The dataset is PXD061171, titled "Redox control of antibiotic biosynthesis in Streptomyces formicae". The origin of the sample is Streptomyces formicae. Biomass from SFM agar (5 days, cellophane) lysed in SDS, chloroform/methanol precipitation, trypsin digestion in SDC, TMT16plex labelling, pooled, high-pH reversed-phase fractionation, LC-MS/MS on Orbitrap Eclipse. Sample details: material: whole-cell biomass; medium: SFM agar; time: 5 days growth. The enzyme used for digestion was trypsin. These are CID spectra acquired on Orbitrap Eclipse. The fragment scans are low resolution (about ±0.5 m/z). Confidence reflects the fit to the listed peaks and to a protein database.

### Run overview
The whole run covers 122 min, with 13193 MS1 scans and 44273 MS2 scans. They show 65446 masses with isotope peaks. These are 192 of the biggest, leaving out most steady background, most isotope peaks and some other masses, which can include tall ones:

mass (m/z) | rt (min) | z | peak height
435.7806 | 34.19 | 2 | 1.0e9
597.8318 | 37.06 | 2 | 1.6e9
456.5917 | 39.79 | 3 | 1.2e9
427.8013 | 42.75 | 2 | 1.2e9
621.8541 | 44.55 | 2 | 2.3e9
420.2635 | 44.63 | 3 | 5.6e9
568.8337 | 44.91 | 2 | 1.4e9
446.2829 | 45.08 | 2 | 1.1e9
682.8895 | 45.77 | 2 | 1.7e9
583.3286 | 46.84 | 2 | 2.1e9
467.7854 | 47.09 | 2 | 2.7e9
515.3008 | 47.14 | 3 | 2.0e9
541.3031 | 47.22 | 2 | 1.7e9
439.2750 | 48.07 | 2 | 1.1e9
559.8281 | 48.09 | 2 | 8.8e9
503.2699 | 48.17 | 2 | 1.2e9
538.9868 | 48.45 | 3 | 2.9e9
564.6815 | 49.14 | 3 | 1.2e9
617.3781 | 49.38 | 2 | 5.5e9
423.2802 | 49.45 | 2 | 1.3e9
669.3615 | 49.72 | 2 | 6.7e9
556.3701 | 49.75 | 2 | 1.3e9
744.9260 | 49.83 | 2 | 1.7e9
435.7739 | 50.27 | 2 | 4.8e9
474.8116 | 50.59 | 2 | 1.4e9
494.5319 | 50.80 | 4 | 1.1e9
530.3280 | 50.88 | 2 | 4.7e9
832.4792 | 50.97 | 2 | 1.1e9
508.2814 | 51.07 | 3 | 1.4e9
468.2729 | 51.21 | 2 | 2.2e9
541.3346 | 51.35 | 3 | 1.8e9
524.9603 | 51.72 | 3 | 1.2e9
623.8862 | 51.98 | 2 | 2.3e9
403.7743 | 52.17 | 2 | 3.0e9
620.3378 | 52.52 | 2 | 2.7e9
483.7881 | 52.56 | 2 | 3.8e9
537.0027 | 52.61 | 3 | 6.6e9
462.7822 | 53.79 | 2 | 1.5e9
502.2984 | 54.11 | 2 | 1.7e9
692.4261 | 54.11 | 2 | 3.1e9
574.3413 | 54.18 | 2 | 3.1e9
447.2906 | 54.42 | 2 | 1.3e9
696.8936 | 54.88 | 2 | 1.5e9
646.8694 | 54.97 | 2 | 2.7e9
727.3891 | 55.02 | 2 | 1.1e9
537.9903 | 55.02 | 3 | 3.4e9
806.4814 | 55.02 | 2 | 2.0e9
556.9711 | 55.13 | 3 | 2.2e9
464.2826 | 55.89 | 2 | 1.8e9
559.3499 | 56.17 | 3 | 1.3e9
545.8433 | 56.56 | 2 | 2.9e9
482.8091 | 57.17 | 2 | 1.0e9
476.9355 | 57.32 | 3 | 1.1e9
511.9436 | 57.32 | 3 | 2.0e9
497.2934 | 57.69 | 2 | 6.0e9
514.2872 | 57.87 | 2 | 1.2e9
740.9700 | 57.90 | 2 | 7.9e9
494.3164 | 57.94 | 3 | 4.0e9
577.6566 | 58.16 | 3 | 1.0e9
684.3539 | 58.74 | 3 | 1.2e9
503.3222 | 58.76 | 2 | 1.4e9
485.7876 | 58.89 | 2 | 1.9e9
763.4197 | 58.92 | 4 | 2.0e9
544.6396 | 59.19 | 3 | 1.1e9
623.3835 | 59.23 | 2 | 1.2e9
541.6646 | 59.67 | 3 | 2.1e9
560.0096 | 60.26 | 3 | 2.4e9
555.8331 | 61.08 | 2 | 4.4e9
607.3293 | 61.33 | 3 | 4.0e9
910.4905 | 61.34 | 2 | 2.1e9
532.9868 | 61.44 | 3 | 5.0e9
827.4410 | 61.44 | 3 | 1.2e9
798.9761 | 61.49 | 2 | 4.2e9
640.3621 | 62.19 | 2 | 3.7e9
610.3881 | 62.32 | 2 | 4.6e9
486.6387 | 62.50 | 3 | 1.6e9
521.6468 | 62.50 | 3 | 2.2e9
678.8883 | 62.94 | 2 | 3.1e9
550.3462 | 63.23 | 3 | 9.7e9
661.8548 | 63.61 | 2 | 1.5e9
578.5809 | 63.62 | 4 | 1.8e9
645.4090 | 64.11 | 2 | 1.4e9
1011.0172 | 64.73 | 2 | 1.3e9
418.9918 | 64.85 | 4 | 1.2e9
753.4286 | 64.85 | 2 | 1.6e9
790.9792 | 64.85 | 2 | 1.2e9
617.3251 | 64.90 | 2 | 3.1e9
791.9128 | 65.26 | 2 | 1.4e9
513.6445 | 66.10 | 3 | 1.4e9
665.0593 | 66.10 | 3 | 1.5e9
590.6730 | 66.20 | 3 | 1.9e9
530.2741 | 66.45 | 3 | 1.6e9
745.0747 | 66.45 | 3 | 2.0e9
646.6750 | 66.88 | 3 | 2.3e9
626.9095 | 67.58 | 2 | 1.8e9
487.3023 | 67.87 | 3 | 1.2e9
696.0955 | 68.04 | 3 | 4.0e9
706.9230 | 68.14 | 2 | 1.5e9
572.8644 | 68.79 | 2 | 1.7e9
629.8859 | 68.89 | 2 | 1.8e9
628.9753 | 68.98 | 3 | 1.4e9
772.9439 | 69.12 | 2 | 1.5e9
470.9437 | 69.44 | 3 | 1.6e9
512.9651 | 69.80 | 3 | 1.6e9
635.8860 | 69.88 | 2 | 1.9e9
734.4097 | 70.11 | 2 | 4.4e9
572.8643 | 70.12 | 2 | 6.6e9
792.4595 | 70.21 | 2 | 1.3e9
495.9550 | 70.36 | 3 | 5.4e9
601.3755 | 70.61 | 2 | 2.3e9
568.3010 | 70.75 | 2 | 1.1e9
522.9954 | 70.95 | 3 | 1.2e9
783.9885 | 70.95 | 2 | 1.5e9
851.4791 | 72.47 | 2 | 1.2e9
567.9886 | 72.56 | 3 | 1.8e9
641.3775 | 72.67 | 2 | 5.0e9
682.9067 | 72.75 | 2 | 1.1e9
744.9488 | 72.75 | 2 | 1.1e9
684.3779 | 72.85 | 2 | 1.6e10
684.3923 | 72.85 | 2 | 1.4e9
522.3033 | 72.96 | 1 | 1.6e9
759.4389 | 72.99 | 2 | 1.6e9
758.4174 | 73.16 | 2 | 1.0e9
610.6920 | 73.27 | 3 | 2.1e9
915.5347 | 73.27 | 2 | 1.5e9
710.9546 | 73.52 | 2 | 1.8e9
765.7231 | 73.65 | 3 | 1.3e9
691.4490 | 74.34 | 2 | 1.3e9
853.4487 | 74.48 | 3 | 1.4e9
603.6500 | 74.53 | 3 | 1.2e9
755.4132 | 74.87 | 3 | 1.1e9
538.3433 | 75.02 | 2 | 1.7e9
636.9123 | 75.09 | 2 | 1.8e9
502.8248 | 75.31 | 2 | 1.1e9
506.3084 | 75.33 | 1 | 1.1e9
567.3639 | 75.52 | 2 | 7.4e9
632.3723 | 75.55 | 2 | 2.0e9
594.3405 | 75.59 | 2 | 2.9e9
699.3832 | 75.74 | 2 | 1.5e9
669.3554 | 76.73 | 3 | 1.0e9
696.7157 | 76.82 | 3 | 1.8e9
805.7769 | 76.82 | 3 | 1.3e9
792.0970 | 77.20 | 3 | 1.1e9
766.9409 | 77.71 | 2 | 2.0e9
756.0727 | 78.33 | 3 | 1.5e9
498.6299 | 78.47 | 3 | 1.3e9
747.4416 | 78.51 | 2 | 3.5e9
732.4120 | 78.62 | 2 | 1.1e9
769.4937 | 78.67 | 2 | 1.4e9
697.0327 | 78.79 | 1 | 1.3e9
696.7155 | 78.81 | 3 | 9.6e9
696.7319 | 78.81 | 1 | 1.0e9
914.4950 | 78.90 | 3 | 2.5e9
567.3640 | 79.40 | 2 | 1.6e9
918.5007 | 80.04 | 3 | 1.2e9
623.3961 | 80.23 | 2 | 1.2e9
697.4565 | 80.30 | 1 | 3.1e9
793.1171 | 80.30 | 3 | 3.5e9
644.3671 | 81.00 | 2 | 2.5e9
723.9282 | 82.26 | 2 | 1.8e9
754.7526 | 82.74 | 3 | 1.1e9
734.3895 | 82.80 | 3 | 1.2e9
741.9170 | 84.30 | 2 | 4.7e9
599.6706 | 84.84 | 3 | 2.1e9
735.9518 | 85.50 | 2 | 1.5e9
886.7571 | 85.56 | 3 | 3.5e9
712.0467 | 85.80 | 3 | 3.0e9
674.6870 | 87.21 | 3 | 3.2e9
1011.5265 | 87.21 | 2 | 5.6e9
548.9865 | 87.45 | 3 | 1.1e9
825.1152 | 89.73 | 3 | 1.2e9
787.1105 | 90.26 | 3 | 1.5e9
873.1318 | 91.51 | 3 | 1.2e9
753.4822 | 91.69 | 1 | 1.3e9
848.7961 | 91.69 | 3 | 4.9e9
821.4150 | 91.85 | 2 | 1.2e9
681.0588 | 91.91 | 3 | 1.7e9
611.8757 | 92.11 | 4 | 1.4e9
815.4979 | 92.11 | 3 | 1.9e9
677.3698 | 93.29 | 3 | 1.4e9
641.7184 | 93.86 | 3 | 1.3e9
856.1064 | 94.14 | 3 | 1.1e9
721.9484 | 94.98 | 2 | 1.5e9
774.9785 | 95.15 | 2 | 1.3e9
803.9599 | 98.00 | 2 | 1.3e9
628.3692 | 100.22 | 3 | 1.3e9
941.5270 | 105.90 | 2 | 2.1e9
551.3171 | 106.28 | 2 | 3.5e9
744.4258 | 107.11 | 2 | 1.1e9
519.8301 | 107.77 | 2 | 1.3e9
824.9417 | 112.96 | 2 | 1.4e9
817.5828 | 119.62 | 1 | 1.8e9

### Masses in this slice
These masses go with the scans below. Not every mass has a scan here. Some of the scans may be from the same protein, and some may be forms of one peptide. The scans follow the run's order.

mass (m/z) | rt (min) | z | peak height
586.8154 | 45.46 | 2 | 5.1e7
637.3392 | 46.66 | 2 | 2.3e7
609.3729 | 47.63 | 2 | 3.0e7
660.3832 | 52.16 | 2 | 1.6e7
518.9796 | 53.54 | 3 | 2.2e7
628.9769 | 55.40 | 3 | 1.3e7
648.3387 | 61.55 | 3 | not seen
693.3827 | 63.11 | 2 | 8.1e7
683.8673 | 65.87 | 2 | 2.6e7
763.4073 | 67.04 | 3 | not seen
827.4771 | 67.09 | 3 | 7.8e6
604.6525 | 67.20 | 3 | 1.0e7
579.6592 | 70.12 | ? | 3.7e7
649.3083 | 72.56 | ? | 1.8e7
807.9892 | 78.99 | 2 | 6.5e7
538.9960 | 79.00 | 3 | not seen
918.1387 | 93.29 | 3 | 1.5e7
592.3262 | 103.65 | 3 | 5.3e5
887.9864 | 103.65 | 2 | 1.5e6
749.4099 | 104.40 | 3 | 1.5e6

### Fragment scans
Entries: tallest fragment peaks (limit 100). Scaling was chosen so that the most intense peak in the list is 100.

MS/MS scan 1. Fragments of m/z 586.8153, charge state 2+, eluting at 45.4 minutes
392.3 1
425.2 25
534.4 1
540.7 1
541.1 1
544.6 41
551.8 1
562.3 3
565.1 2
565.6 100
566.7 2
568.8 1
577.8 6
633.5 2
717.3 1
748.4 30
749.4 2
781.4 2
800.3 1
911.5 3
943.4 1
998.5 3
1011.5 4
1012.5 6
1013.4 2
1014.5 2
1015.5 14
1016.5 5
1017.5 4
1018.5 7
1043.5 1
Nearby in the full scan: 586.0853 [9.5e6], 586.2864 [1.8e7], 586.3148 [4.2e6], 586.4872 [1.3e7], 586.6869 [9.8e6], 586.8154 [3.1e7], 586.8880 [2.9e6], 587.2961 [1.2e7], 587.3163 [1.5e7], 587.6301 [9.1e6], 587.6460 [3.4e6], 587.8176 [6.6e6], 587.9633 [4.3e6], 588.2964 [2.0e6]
Top hit: (tmtpro)-SGIADYSR
ID confidence: 0.99
Fragment annotation: 425.2: y3, 562.3: b3, 748.4: b5, 911.5: b6, 998.5: b7, 577.8: precursor-H2O++, 749.4: b5 isotope

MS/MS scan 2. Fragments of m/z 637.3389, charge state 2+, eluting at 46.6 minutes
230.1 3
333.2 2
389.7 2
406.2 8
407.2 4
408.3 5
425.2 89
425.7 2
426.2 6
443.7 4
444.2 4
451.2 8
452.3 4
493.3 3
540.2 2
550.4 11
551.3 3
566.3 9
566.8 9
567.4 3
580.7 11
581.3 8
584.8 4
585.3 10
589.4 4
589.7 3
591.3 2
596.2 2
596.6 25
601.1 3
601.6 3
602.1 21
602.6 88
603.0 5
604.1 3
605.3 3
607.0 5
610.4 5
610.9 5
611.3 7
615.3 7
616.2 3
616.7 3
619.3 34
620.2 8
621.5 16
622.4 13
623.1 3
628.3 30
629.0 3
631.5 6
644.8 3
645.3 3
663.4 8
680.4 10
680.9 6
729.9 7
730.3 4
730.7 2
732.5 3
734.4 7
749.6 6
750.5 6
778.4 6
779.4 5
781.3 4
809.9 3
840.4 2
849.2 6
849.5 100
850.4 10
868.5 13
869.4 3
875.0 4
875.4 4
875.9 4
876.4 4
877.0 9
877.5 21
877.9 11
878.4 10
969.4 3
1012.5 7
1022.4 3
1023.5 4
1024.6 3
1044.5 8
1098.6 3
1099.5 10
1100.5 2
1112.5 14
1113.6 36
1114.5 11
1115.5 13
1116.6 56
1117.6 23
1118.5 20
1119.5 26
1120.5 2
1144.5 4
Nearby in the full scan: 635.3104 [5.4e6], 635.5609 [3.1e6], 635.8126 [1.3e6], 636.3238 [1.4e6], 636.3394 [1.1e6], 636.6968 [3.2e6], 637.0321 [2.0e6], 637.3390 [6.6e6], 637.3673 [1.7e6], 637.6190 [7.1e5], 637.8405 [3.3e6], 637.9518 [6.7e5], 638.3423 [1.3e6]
Against scan 1, this peptide measures about 101.05 Da heavier. Shared peaks include scan 1's y3. Moved by the same mass: scan 1's b3 to 663.4 (b4 here), b5 to 849.5 (b6 here), b6 to 1012.5 (b7 here), b7 to 1099.5 (b8 here).
Top hit: (tmtpro)-TSGIADYSR
ID confidence: 0.99
Fragment annotation: 425.2: y3, 540.2: y4, 611.3: y5, 781.3: y7, 868.5: y8, 406.2: b1, 493.3: b2, 550.4: b3, 663.4: b4, 734.4: b5, 849.5: b6, 1012.5: b7, 1099.5: b8, 408.3: y3-NH3, 628.3: precursor-H2O++, 551.3: b3 isotope, 850.4: b6 isotope, 869.4: y8 isotope, 1100.5: b8 isotope

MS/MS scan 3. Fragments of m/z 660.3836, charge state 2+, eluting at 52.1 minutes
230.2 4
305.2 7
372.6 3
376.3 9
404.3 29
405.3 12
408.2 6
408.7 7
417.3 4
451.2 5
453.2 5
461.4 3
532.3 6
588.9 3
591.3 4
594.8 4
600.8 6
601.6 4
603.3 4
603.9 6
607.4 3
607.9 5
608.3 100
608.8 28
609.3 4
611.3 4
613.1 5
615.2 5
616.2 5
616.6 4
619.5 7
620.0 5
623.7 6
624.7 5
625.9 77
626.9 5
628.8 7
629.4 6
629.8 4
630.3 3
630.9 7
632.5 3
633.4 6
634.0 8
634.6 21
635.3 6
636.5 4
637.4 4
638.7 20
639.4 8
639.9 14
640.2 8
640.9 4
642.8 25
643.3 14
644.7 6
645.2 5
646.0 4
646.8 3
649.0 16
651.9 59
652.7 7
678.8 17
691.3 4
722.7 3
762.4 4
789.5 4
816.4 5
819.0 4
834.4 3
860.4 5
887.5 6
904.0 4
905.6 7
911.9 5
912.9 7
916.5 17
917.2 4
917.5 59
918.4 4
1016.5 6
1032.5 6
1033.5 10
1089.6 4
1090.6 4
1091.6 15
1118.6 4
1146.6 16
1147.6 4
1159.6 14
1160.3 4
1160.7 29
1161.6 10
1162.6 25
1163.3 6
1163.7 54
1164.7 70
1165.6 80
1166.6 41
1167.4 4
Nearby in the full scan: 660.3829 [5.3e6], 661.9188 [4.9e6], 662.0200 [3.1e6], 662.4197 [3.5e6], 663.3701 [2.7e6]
Top hit: (tmtpro)-VGAETAAQLR
ID confidence: 0.30
Close rivals: other, 0.70
Fragment annotation: 916.5: y9, 404.3: b1, 461.4: b2, 532.3: b3, 762.4: b5, 1032.5: b8, 643.3: b4-H2O, 376.3: a1, 633.4: a4

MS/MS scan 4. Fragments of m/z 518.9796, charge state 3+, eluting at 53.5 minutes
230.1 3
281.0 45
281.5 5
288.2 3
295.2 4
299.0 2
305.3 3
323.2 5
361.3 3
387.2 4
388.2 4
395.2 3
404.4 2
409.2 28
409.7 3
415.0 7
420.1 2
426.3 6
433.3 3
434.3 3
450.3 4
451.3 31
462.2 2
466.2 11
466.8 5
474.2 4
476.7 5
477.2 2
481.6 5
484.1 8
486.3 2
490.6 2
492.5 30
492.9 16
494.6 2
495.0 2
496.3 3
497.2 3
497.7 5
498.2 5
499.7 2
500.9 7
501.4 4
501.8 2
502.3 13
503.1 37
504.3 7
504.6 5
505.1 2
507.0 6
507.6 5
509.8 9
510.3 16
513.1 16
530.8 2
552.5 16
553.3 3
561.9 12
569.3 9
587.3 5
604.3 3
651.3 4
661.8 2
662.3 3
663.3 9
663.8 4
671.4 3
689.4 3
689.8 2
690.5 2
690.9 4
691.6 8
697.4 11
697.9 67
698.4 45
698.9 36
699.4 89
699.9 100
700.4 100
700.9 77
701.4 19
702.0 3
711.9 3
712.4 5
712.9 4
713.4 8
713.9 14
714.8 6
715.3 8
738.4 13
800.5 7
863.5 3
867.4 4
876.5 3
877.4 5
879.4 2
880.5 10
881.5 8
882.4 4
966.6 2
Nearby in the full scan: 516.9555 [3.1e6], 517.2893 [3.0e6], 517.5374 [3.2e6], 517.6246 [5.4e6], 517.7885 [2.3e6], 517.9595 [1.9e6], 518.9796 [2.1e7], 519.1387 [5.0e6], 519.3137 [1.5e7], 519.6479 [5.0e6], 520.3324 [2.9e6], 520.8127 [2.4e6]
Top hit: (tmtpro)-QRVEWTK(tmtpro)
ID confidence: 0.90
Fragment annotation: 451.3: y1, 552.5: y2, 738.4: y3, 867.4: y4, 966.6: y5, 561.9: y6++, 409.2: b4++, 502.3: b5++, 513.1: precursor-H2O+++

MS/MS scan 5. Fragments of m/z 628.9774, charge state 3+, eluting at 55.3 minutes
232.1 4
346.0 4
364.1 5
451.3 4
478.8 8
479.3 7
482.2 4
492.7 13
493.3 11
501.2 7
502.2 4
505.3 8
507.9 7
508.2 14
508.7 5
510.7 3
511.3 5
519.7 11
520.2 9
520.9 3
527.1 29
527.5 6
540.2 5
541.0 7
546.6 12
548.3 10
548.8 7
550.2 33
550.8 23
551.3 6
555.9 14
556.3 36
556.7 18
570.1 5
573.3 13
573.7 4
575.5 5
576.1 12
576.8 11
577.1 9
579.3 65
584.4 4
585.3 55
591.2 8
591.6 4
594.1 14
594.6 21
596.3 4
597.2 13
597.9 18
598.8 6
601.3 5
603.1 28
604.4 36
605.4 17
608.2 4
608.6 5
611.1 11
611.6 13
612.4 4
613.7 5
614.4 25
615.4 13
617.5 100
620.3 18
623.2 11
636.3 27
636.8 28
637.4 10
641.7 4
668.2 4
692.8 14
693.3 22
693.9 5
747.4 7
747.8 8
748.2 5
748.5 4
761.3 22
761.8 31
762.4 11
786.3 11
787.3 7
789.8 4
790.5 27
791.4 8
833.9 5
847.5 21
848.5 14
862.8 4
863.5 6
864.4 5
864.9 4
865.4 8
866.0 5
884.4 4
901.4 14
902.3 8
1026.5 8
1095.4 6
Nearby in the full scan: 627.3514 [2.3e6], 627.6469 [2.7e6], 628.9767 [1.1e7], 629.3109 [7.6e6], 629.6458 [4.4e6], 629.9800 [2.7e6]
Top hit: (tmtpro)-TVVWGHDGDLHGSSN
ID confidence: 0.99
Fragment annotation: 364.1: y4, 501.2: y5, 614.4: y6, 786.3: y8, 901.4: y9, 451.3: y9++, 519.7: y10++, 1095.4: y11, 548.3: y11++, 505.3: b2, 604.4: b3, 790.5: b4, 847.5: b5, 492.7: b6++, 550.2: b7++, 579.3: b8++, 636.3: b9++, 693.3: b10++, 761.8: b11++, 556.3: b13+++, 585.3: b14+++, 596.3: y6-H2O, 884.4: y9-NH3, 623.2: precursor-H2O+++, 605.4: b3 isotope, 615.4: y6 isotope, 787.3: y8 isotope, 791.4: b4 isotope, 848.5: b5 isotope, 902.3: y9 isotope

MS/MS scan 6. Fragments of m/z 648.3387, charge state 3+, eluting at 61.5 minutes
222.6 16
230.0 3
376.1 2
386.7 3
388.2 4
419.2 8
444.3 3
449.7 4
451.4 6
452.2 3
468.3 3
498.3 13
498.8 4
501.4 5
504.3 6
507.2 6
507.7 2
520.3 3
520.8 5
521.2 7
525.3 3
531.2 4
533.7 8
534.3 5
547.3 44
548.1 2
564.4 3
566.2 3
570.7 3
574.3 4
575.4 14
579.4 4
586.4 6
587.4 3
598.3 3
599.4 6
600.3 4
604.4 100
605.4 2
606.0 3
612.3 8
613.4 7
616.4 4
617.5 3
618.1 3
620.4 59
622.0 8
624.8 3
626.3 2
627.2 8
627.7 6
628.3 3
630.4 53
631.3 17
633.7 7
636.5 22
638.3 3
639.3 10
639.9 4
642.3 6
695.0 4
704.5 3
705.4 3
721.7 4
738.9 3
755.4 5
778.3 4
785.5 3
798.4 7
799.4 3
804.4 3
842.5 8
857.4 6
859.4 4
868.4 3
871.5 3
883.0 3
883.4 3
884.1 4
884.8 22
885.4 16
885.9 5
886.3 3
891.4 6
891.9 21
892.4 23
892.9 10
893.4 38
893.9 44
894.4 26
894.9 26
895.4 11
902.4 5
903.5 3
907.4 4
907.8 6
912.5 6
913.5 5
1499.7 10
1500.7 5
Top hit: (tmtpro)-YGSWNTASGVGDLRR
ID confidence: 0.90
Fragment annotation: 444.3: y3, 222.6: y3++, 616.4: y5, 386.7: y7++, 859.4: y8, 468.3: b1, 525.3: b2, 612.3: b3, 798.4: b4, 912.5: b5, 1499.7: b12, 884.8: b14++, 599.4: y5-NH3, 842.5: y8-NH3, 533.7: b7-H2O++, 799.4: b4 isotope, 1500.7: b12 isotope

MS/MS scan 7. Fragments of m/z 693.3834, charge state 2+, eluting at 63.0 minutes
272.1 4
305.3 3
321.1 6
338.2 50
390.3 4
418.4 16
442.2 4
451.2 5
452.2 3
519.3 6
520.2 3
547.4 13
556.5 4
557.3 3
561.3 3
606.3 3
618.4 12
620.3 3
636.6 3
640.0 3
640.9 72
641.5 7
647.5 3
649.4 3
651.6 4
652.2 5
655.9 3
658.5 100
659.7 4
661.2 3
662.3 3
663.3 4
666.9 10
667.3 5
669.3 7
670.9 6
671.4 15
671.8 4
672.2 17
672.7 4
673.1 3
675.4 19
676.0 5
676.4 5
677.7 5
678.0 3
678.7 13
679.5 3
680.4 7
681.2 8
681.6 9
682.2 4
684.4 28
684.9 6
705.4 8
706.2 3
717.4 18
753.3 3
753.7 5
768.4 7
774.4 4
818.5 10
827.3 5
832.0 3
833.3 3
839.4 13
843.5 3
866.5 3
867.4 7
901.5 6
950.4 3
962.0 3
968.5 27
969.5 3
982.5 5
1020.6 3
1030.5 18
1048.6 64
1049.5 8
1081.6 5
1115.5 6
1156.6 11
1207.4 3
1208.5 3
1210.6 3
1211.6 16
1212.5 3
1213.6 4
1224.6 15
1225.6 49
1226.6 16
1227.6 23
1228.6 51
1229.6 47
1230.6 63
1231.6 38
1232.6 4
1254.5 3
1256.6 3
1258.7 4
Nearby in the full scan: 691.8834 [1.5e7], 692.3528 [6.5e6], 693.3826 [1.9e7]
Top hit: (tmtpro)-LEAVTTEYR
ID confidence: 0.99
Fragment annotation: 338.2: y2, 669.3: y5, 768.4: y6, 839.4: y7, 968.5: y8, 418.4: b1, 547.4: b2, 618.4: b3, 717.4: b4, 818.5: b5, 1048.6: b7, 1211.6: b8, 321.1: y2-NH3, 901.5: b6-H2O, 1030.5: b7-H2O, 390.3: a1, 519.3: a2, 1020.6: a7, 684.4: precursor-H2O++, 969.5: y8 isotope, 1049.5: b7 isotope, 1212.5: b8 isotope

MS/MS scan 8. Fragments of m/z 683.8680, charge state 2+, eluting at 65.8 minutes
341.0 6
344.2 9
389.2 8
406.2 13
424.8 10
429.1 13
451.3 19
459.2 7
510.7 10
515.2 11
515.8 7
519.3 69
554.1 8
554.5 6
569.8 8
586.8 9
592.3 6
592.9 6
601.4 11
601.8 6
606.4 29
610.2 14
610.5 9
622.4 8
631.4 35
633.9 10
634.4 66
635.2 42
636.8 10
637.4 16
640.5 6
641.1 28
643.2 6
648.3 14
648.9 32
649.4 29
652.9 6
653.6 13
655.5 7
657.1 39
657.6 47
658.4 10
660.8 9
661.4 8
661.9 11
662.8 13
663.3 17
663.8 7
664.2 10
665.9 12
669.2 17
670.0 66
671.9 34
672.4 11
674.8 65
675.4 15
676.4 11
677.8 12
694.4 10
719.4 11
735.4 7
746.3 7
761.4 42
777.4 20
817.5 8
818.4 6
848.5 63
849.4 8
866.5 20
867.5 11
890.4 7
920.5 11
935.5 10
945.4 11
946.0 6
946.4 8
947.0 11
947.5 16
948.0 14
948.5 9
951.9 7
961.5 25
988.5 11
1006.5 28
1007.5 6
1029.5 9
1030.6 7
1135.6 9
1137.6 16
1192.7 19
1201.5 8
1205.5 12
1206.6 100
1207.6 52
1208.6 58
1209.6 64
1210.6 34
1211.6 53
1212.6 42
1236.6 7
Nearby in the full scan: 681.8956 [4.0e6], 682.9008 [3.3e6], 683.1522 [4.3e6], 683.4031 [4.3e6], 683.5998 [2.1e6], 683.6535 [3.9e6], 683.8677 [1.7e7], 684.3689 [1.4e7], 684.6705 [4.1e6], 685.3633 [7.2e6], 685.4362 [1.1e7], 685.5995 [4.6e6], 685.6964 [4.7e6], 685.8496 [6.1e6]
Top hit: (tmtpro)-TAELESAWR
ID confidence: 0.99
Fragment annotation: 519.3: y4, 648.3: y5, 761.4: y6, 890.4: y7, 961.5: y8, 406.2: b1, 606.4: b3, 719.4: b4, 848.5: b5, 935.5: b6, 1006.5: b7, 1192.7: b8, 344.2: y2-NH3, 459.2: b2-H2O, 988.5: b7-H2O, 674.8: precursor-H2O++, 849.4: b5 isotope, 1007.5: b7 isotope

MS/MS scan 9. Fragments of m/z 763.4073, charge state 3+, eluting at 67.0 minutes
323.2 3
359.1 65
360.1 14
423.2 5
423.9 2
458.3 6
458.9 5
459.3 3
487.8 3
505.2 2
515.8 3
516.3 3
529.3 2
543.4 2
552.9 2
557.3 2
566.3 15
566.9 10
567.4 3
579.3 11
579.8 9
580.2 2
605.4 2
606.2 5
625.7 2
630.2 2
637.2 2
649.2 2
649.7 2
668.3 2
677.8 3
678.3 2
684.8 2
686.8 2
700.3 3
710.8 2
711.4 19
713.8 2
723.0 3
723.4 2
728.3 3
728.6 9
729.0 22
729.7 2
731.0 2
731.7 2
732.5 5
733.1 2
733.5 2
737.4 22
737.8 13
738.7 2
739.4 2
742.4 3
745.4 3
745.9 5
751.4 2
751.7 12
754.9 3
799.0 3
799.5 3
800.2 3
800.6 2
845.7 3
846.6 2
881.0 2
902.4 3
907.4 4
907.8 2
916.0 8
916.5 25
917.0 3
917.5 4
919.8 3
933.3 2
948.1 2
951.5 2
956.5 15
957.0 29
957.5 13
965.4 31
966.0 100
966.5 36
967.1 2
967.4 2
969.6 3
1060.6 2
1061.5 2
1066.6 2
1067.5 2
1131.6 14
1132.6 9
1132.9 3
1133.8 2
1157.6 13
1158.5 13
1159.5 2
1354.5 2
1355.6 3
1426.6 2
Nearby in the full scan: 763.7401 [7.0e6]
Top hit: (tmtpro)-TVGLGIAGGTPGTEDEAVPSR
ID confidence: 0.99
Fragment annotation: 359.1: y3, 458.3: y4, 902.4: y8, 1060.6: y10, 1157.6: y11, 579.3: y11++, 686.8: y14++, 732.5: b5, 916.5: b7, 1131.6: b10, 566.3: b10++, 916.0: b17++, 966.0: b18++, 1426.6: y15-NH3, 956.5: b18-H2O++ or b8-NH3, 360.1: y3 isotope, 1132.6: b10 isotope

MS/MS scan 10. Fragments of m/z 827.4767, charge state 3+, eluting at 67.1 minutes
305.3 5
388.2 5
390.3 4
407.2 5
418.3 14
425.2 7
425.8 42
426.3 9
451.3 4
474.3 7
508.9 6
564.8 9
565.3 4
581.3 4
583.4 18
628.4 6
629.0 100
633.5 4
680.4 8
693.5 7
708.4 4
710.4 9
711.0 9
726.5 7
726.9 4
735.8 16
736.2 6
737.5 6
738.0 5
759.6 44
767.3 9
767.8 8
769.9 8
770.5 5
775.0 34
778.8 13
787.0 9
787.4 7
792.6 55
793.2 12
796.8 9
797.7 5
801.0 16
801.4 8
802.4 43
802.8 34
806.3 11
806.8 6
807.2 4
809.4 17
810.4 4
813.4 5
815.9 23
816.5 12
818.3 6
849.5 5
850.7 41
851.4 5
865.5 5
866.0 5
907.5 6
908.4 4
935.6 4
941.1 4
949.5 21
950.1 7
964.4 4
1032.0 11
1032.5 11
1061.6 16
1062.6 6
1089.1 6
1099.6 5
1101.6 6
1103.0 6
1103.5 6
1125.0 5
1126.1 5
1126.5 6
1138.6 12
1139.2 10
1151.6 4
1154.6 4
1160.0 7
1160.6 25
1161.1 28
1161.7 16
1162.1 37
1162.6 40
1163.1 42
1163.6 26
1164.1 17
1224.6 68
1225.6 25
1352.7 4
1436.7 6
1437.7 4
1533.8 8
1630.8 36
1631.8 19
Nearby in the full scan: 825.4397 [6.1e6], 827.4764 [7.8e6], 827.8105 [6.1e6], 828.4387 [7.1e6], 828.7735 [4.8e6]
Top hit: (tmtpro)-LK(tmtpro)PPPDYPGRPAPPLAEG
ID confidence: 0.99
Fragment annotation: 583.4: y6, 907.5: y9, 964.4: y10, 1061.6: y11, 1224.6: y12, 1436.7: y14, 1533.8: y15, 767.3: y15++, 1630.8: y16, 815.9: y16++, 1032.0: y17++, 418.3: b1, 850.7: b2, 425.8: b2++, 629.0: b6++, 787.4: b9++, 865.5: b10++, 949.5: b12++, 735.8: b15+++, 1138.6: b16++, 802.4: b17+++, 565.3: y6-H2O, 390.3: a1, 908.4: y9 isotope, 1062.6: y11 isotope, 1225.6: y12 isotope, 1437.7: y14 isotope, 1631.8: y16 isotope

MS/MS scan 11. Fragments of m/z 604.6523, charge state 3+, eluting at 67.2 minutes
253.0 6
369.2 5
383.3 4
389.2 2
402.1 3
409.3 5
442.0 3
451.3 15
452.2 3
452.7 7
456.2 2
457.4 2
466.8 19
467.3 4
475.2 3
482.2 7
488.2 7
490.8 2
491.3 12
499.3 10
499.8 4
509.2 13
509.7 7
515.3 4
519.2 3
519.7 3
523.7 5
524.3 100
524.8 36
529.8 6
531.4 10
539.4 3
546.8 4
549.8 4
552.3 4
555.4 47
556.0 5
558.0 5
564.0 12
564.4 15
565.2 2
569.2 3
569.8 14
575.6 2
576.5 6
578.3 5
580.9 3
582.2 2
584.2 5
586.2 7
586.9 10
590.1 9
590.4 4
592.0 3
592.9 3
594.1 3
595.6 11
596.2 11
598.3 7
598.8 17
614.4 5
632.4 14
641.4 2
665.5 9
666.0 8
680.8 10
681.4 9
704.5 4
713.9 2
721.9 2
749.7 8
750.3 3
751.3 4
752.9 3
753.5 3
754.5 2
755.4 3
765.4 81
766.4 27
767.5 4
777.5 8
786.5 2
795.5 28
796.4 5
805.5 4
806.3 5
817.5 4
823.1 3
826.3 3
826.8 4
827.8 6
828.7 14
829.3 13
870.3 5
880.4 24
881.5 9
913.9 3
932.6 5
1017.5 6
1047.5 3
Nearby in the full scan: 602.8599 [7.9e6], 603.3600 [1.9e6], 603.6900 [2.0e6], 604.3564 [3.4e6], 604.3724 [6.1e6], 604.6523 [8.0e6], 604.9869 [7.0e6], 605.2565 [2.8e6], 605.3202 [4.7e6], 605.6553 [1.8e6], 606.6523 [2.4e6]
Top hit: (tmtpro)-LITYHDPC(cam)YLGR
ID confidence: 0.75
Close rivals: other, 0.25
Fragment annotation: 765.4: y6, 880.4: y7, 1017.5: y8, 509.2: y8++, 531.4: b2, 632.4: b3, 795.5: b4, 932.6: b5, 466.8: b5++, 1047.5: b6, 524.3: b6++, 491.3: y4-NH3, 777.5: b4-H2O, 564.0: b7-H2O++, 598.8: precursor-H2O+++, 766.4: y6 isotope, 796.4: b4 isotope, 881.5: y7 isotope

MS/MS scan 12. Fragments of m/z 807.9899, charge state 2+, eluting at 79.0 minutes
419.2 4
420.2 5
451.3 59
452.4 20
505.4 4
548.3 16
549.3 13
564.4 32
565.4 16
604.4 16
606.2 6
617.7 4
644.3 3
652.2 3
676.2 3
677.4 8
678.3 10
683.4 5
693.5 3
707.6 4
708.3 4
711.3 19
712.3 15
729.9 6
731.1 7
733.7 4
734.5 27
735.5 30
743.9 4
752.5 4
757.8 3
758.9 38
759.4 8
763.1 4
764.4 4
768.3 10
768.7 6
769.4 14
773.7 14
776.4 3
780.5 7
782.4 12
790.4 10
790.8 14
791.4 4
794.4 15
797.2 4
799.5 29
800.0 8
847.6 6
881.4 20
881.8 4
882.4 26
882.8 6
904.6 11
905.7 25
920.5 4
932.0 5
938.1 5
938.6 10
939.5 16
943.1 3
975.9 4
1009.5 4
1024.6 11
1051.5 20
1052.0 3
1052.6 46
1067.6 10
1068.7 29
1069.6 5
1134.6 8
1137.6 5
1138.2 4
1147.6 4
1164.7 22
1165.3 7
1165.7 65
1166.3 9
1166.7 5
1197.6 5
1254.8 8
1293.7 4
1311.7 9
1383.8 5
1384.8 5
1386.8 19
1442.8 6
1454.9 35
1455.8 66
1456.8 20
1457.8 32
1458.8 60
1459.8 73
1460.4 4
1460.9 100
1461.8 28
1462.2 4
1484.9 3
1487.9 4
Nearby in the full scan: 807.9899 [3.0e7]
Top hit: (tmtpro)-GGEYGLGLIK(tmtpro)
ID confidence: 0.99
Fragment annotation: 451.3: y1, 564.4: y2, 677.4: y3, 734.5: y4, 847.6: y5, 904.6: y6, 1067.6: y7, 419.2: b2, 548.3: b3, 711.3: b4, 768.3: b5, 881.4: b6, 1051.5: b8, 1164.7: b9, 693.5: b4-H2O, 920.5: b7-H2O, 683.4: a4, 452.4: y1 isotope, 565.4: y2 isotope

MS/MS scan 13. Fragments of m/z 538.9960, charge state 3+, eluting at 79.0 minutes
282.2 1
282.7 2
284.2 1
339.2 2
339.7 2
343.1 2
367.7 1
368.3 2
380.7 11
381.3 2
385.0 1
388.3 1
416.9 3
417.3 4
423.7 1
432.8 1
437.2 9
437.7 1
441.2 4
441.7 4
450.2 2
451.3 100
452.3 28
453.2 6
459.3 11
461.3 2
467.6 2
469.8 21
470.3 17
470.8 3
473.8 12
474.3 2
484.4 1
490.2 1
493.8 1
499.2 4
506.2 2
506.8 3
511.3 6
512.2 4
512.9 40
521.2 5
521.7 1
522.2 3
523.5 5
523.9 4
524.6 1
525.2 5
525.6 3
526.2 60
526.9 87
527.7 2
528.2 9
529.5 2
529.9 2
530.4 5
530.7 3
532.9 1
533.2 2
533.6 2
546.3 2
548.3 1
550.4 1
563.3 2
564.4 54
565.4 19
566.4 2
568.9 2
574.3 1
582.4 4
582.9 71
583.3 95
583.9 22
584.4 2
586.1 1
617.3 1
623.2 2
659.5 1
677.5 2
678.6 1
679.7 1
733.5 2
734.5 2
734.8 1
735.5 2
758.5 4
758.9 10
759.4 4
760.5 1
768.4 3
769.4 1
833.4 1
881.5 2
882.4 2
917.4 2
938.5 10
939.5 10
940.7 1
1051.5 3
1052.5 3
Same neutral mass as scan 12, in a different charge state and at about the same time. Recurring here: that scan's b5, b6, b8, y1, y2, y3 and y4.
Top hit: (tmtpro)-GGEYGLGLIK(tmtpro)
ID confidence: 0.99
Fragment annotation: 451.3: y1, 564.4: y2, 677.5: y3, 734.5: y4, 768.4: b5, 881.5: b6, 938.5: b7, 469.8: b7++, 1051.5: b8, 526.2: b8++, 583.3: b9++, 530.4: b3-H2O, 452.3: y1 isotope, 565.4: y2 isotope, 678.6: y3 isotope, 769.4: b5 isotope

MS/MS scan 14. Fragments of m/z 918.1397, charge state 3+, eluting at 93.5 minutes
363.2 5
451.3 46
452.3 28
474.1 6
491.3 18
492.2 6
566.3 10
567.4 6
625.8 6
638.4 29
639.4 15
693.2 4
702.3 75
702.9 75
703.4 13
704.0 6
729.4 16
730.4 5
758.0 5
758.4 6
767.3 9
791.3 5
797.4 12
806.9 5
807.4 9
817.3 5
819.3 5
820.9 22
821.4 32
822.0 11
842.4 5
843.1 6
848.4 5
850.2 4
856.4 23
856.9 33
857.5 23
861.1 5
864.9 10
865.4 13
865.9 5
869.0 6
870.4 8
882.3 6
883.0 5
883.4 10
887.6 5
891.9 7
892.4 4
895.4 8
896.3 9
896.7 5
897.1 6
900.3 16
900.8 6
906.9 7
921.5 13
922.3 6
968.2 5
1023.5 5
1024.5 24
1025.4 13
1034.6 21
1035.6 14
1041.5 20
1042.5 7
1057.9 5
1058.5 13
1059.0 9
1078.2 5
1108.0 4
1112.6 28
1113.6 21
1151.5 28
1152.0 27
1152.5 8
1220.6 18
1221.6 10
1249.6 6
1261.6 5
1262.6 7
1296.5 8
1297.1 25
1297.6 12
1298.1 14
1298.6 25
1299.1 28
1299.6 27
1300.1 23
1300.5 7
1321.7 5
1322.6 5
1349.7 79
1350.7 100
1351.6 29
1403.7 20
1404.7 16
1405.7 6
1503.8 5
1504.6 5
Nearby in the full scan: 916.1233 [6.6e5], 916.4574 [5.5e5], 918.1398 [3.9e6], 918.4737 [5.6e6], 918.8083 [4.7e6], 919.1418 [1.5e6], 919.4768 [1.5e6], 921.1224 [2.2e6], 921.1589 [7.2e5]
Top hit: (tmtpro)-FWPADLWEPGHAQPSYDK(tmtpro)
ID confidence: 0.99
Fragment annotation: 451.3: y1, 566.3: y2, 729.4: y3, 1041.5: y6, 1112.6: y7, 1249.6: y8, 1403.7: y10, 702.9: y10++, 1058.5: y16++, 638.4: b2, 921.5: b5, 1034.6: b6, 1220.6: b7, 1349.7: b8, 1503.8: b10, 821.4: b11++, 856.9: b12++, 1152.0: b17++, 1023.5: y6-H2O, 1024.5: y6-NH3, 1321.7: a8, 639.4: b2 isotope, 730.4: y3 isotope, 922.3: b5 isotope, 1025.4: y6-NH3 isotope, 1035.6: b6 isotope, 1042.5: y6 isotope, 1113.6: y7 isotope, 1221.6: b7 isotope, 1404.7: y10 isotope, 1504.6: b10 isotope

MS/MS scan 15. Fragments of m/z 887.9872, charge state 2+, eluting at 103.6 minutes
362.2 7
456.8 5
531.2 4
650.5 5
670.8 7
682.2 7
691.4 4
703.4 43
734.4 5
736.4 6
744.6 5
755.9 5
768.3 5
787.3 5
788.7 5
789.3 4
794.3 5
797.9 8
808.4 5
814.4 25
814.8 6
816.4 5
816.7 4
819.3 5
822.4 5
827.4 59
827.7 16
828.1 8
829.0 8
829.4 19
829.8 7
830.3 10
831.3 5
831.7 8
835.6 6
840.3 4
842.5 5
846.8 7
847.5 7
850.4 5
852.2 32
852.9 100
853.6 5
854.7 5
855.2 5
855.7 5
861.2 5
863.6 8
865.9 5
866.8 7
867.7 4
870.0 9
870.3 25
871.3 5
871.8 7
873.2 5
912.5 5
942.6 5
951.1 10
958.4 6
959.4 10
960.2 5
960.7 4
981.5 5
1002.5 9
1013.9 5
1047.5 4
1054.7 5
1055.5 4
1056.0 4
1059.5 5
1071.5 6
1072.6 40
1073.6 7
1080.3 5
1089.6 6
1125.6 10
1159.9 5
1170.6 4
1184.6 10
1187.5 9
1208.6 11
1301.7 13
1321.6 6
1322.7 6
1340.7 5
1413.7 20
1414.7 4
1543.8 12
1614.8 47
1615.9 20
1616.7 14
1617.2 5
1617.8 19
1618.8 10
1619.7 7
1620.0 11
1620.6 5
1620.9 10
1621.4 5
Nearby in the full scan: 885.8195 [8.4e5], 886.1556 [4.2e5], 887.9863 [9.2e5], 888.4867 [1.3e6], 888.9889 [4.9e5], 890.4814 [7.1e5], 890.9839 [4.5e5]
Top hit: (tmtpro)-GPEDLWSLVLEGR
ID confidence: 0.99
Fragment annotation: 959.4: y8, 1072.6: y9, 1187.5: y10, 1413.7: y12, 362.2: b1, 703.4: b4, 816.4: b5, 1002.5: b6, 1089.6: b7, 1301.7: b9, 1543.8: b11, 1054.7: y9-H2O, 1170.6: y10-NH3, 1071.5: b7-H2O, 1184.6: b8-H2O, 960.2: y8 isotope, 1073.6: y9 isotope

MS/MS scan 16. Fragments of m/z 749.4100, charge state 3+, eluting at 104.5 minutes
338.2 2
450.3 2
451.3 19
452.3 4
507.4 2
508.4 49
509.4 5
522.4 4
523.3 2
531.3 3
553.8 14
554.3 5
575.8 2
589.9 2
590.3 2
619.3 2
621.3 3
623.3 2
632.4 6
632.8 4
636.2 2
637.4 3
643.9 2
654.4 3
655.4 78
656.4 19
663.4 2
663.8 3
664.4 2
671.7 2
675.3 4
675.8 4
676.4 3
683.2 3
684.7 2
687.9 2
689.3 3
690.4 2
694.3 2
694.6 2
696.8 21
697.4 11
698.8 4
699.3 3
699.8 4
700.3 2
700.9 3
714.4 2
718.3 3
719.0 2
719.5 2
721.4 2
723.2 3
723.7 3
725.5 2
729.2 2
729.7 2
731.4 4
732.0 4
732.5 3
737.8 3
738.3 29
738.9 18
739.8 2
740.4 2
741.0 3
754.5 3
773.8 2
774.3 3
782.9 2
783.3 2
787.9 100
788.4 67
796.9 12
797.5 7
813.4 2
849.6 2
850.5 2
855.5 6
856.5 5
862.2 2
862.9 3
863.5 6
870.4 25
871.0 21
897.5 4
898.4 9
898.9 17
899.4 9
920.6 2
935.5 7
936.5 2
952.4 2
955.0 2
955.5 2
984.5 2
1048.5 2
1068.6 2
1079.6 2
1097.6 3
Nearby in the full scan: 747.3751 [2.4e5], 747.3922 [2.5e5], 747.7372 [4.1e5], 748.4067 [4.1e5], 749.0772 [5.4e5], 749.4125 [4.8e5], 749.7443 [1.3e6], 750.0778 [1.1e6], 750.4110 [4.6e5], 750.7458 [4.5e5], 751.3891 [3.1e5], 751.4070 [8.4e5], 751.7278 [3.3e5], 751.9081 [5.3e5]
Top hit: (tmtpro)-TEYAQPALFAVEVALYR at M+1
ID confidence: 0.30
Close rivals: (tmtpro)-VVGDEGRTLM(ox)ETWK(tmtpro) at M+1, 0.15; (tmtpro)-TEYAQ(deam)PALFAVEVALYR, 0.10; other, 0.45
Fragment annotation, assuming the first: 451.3: y3, 522.4: y4, 621.3: y5, 849.6: y7, 738.9: y13++, 897.5: b5, 898.4: b14++, 452.3: y3 isotope

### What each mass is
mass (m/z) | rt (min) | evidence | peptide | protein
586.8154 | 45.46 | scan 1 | (tmtpro)-SGIADYSR | D-alanyl-D-alanine carboxypeptidase (A0A291Q8H2)
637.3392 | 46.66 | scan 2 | (tmtpro)-TSGIADYSR | D-alanyl-D-alanine carboxypeptidase (A0A291Q8H2)
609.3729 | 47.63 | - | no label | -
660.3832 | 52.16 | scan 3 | (tmtpro)-VGAETAAQLR (only a guess) | purC, if the peptide is right
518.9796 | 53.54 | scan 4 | (tmtpro)-QRVEWTK(tmtpro) | Iron-sulfur-binding reductase (A0A291QC13)
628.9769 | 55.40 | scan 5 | (tmtpro)-TVVWGHDGDLHGSSN | D-alanyl-D-alanine carboxypeptidase (A0A291Q8H2)
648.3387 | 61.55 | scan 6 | (tmtpro)-YGSWNTASGVGDLRR | D-alanyl-D-alanine carboxypeptidase (A0A291Q8H2)
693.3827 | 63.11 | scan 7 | (tmtpro)-LEAVTTEYR | Transcription regulator [contains diacylglycerol kinase catalytic domain] (A0A291QFT3)
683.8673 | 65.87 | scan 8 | (tmtpro)-TAELESAWR | Malonyl CoA-acyl carrier protein transacylase (A0A291QLB3)
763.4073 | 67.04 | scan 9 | (tmtpro)-TVGLGIAGGTPGTEDEAVPSR | Transcription regulator [contains diacylglycerol kinase catalytic domain] (A0A291QFT3)
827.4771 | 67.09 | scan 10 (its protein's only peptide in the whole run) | (tmtpro)-LK(tmtpro)PPPDYPGRPAPPLAEG | nth (rests on one peptide)
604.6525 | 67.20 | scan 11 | (tmtpro)-LITYHDPC(cam)YLGR (uncertain) | Iron-sulfur-binding reductase (A0A291QC13), if the peptide is right
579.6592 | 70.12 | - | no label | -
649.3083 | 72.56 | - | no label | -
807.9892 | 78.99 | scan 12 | (tmtpro)-GGEYGLGLIK(tmtpro) | D-alanyl-D-alanine carboxypeptidase (A0A291Q8H2)
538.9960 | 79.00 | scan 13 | (tmtpro)-GGEYGLGLIK(tmtpro) | D-alanyl-D-alanine carboxypeptidase (A0A291Q8H2)
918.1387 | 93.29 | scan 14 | (tmtpro)-FWPADLWEPGHAQPSYDK(tmtpro) | purC
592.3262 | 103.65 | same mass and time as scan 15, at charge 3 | (tmtpro)-GPEDLWSLVLEGR | Malonyl CoA-acyl carrier protein transacylase (A0A291QLB3)
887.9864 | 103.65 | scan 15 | (tmtpro)-GPEDLWSLVLEGR | Malonyl CoA-acyl carrier protein transacylase (A0A291QLB3)
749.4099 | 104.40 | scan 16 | (tmtpro)-TEYAQPALFAVEVALYR at M+1 (only a guess) | Malonyl CoA-acyl carrier protein transacylase (A0A291QLB3), if the peptide is right

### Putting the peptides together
- Scans 1, 2, 5, 6, 12 and 13: 5 peptides of D-alanyl-D-alanine carboxypeptidase (KY5_2767c, A0A291Q8H2). These scans cover residues 62-76, 142-150, 315-324 and 331-345 of its 380 residues.
- Scans 7 and 9: 2 peptides of Transcription regulator [contains diacylglycerol kinase catalytic domain] (KY5_5369c, A0A291QFT3). These scans cover residues 32-40 and 127-147 of its 322 residues.
- Scans 8 and 15: 2 peptides of Malonyl CoA-acyl carrier protein transacylase (KY5_7334, A0A291QLB3). These scans cover residues 45-53 and 2292-2304 of its 4067 residues. Scan 16 may belong here too.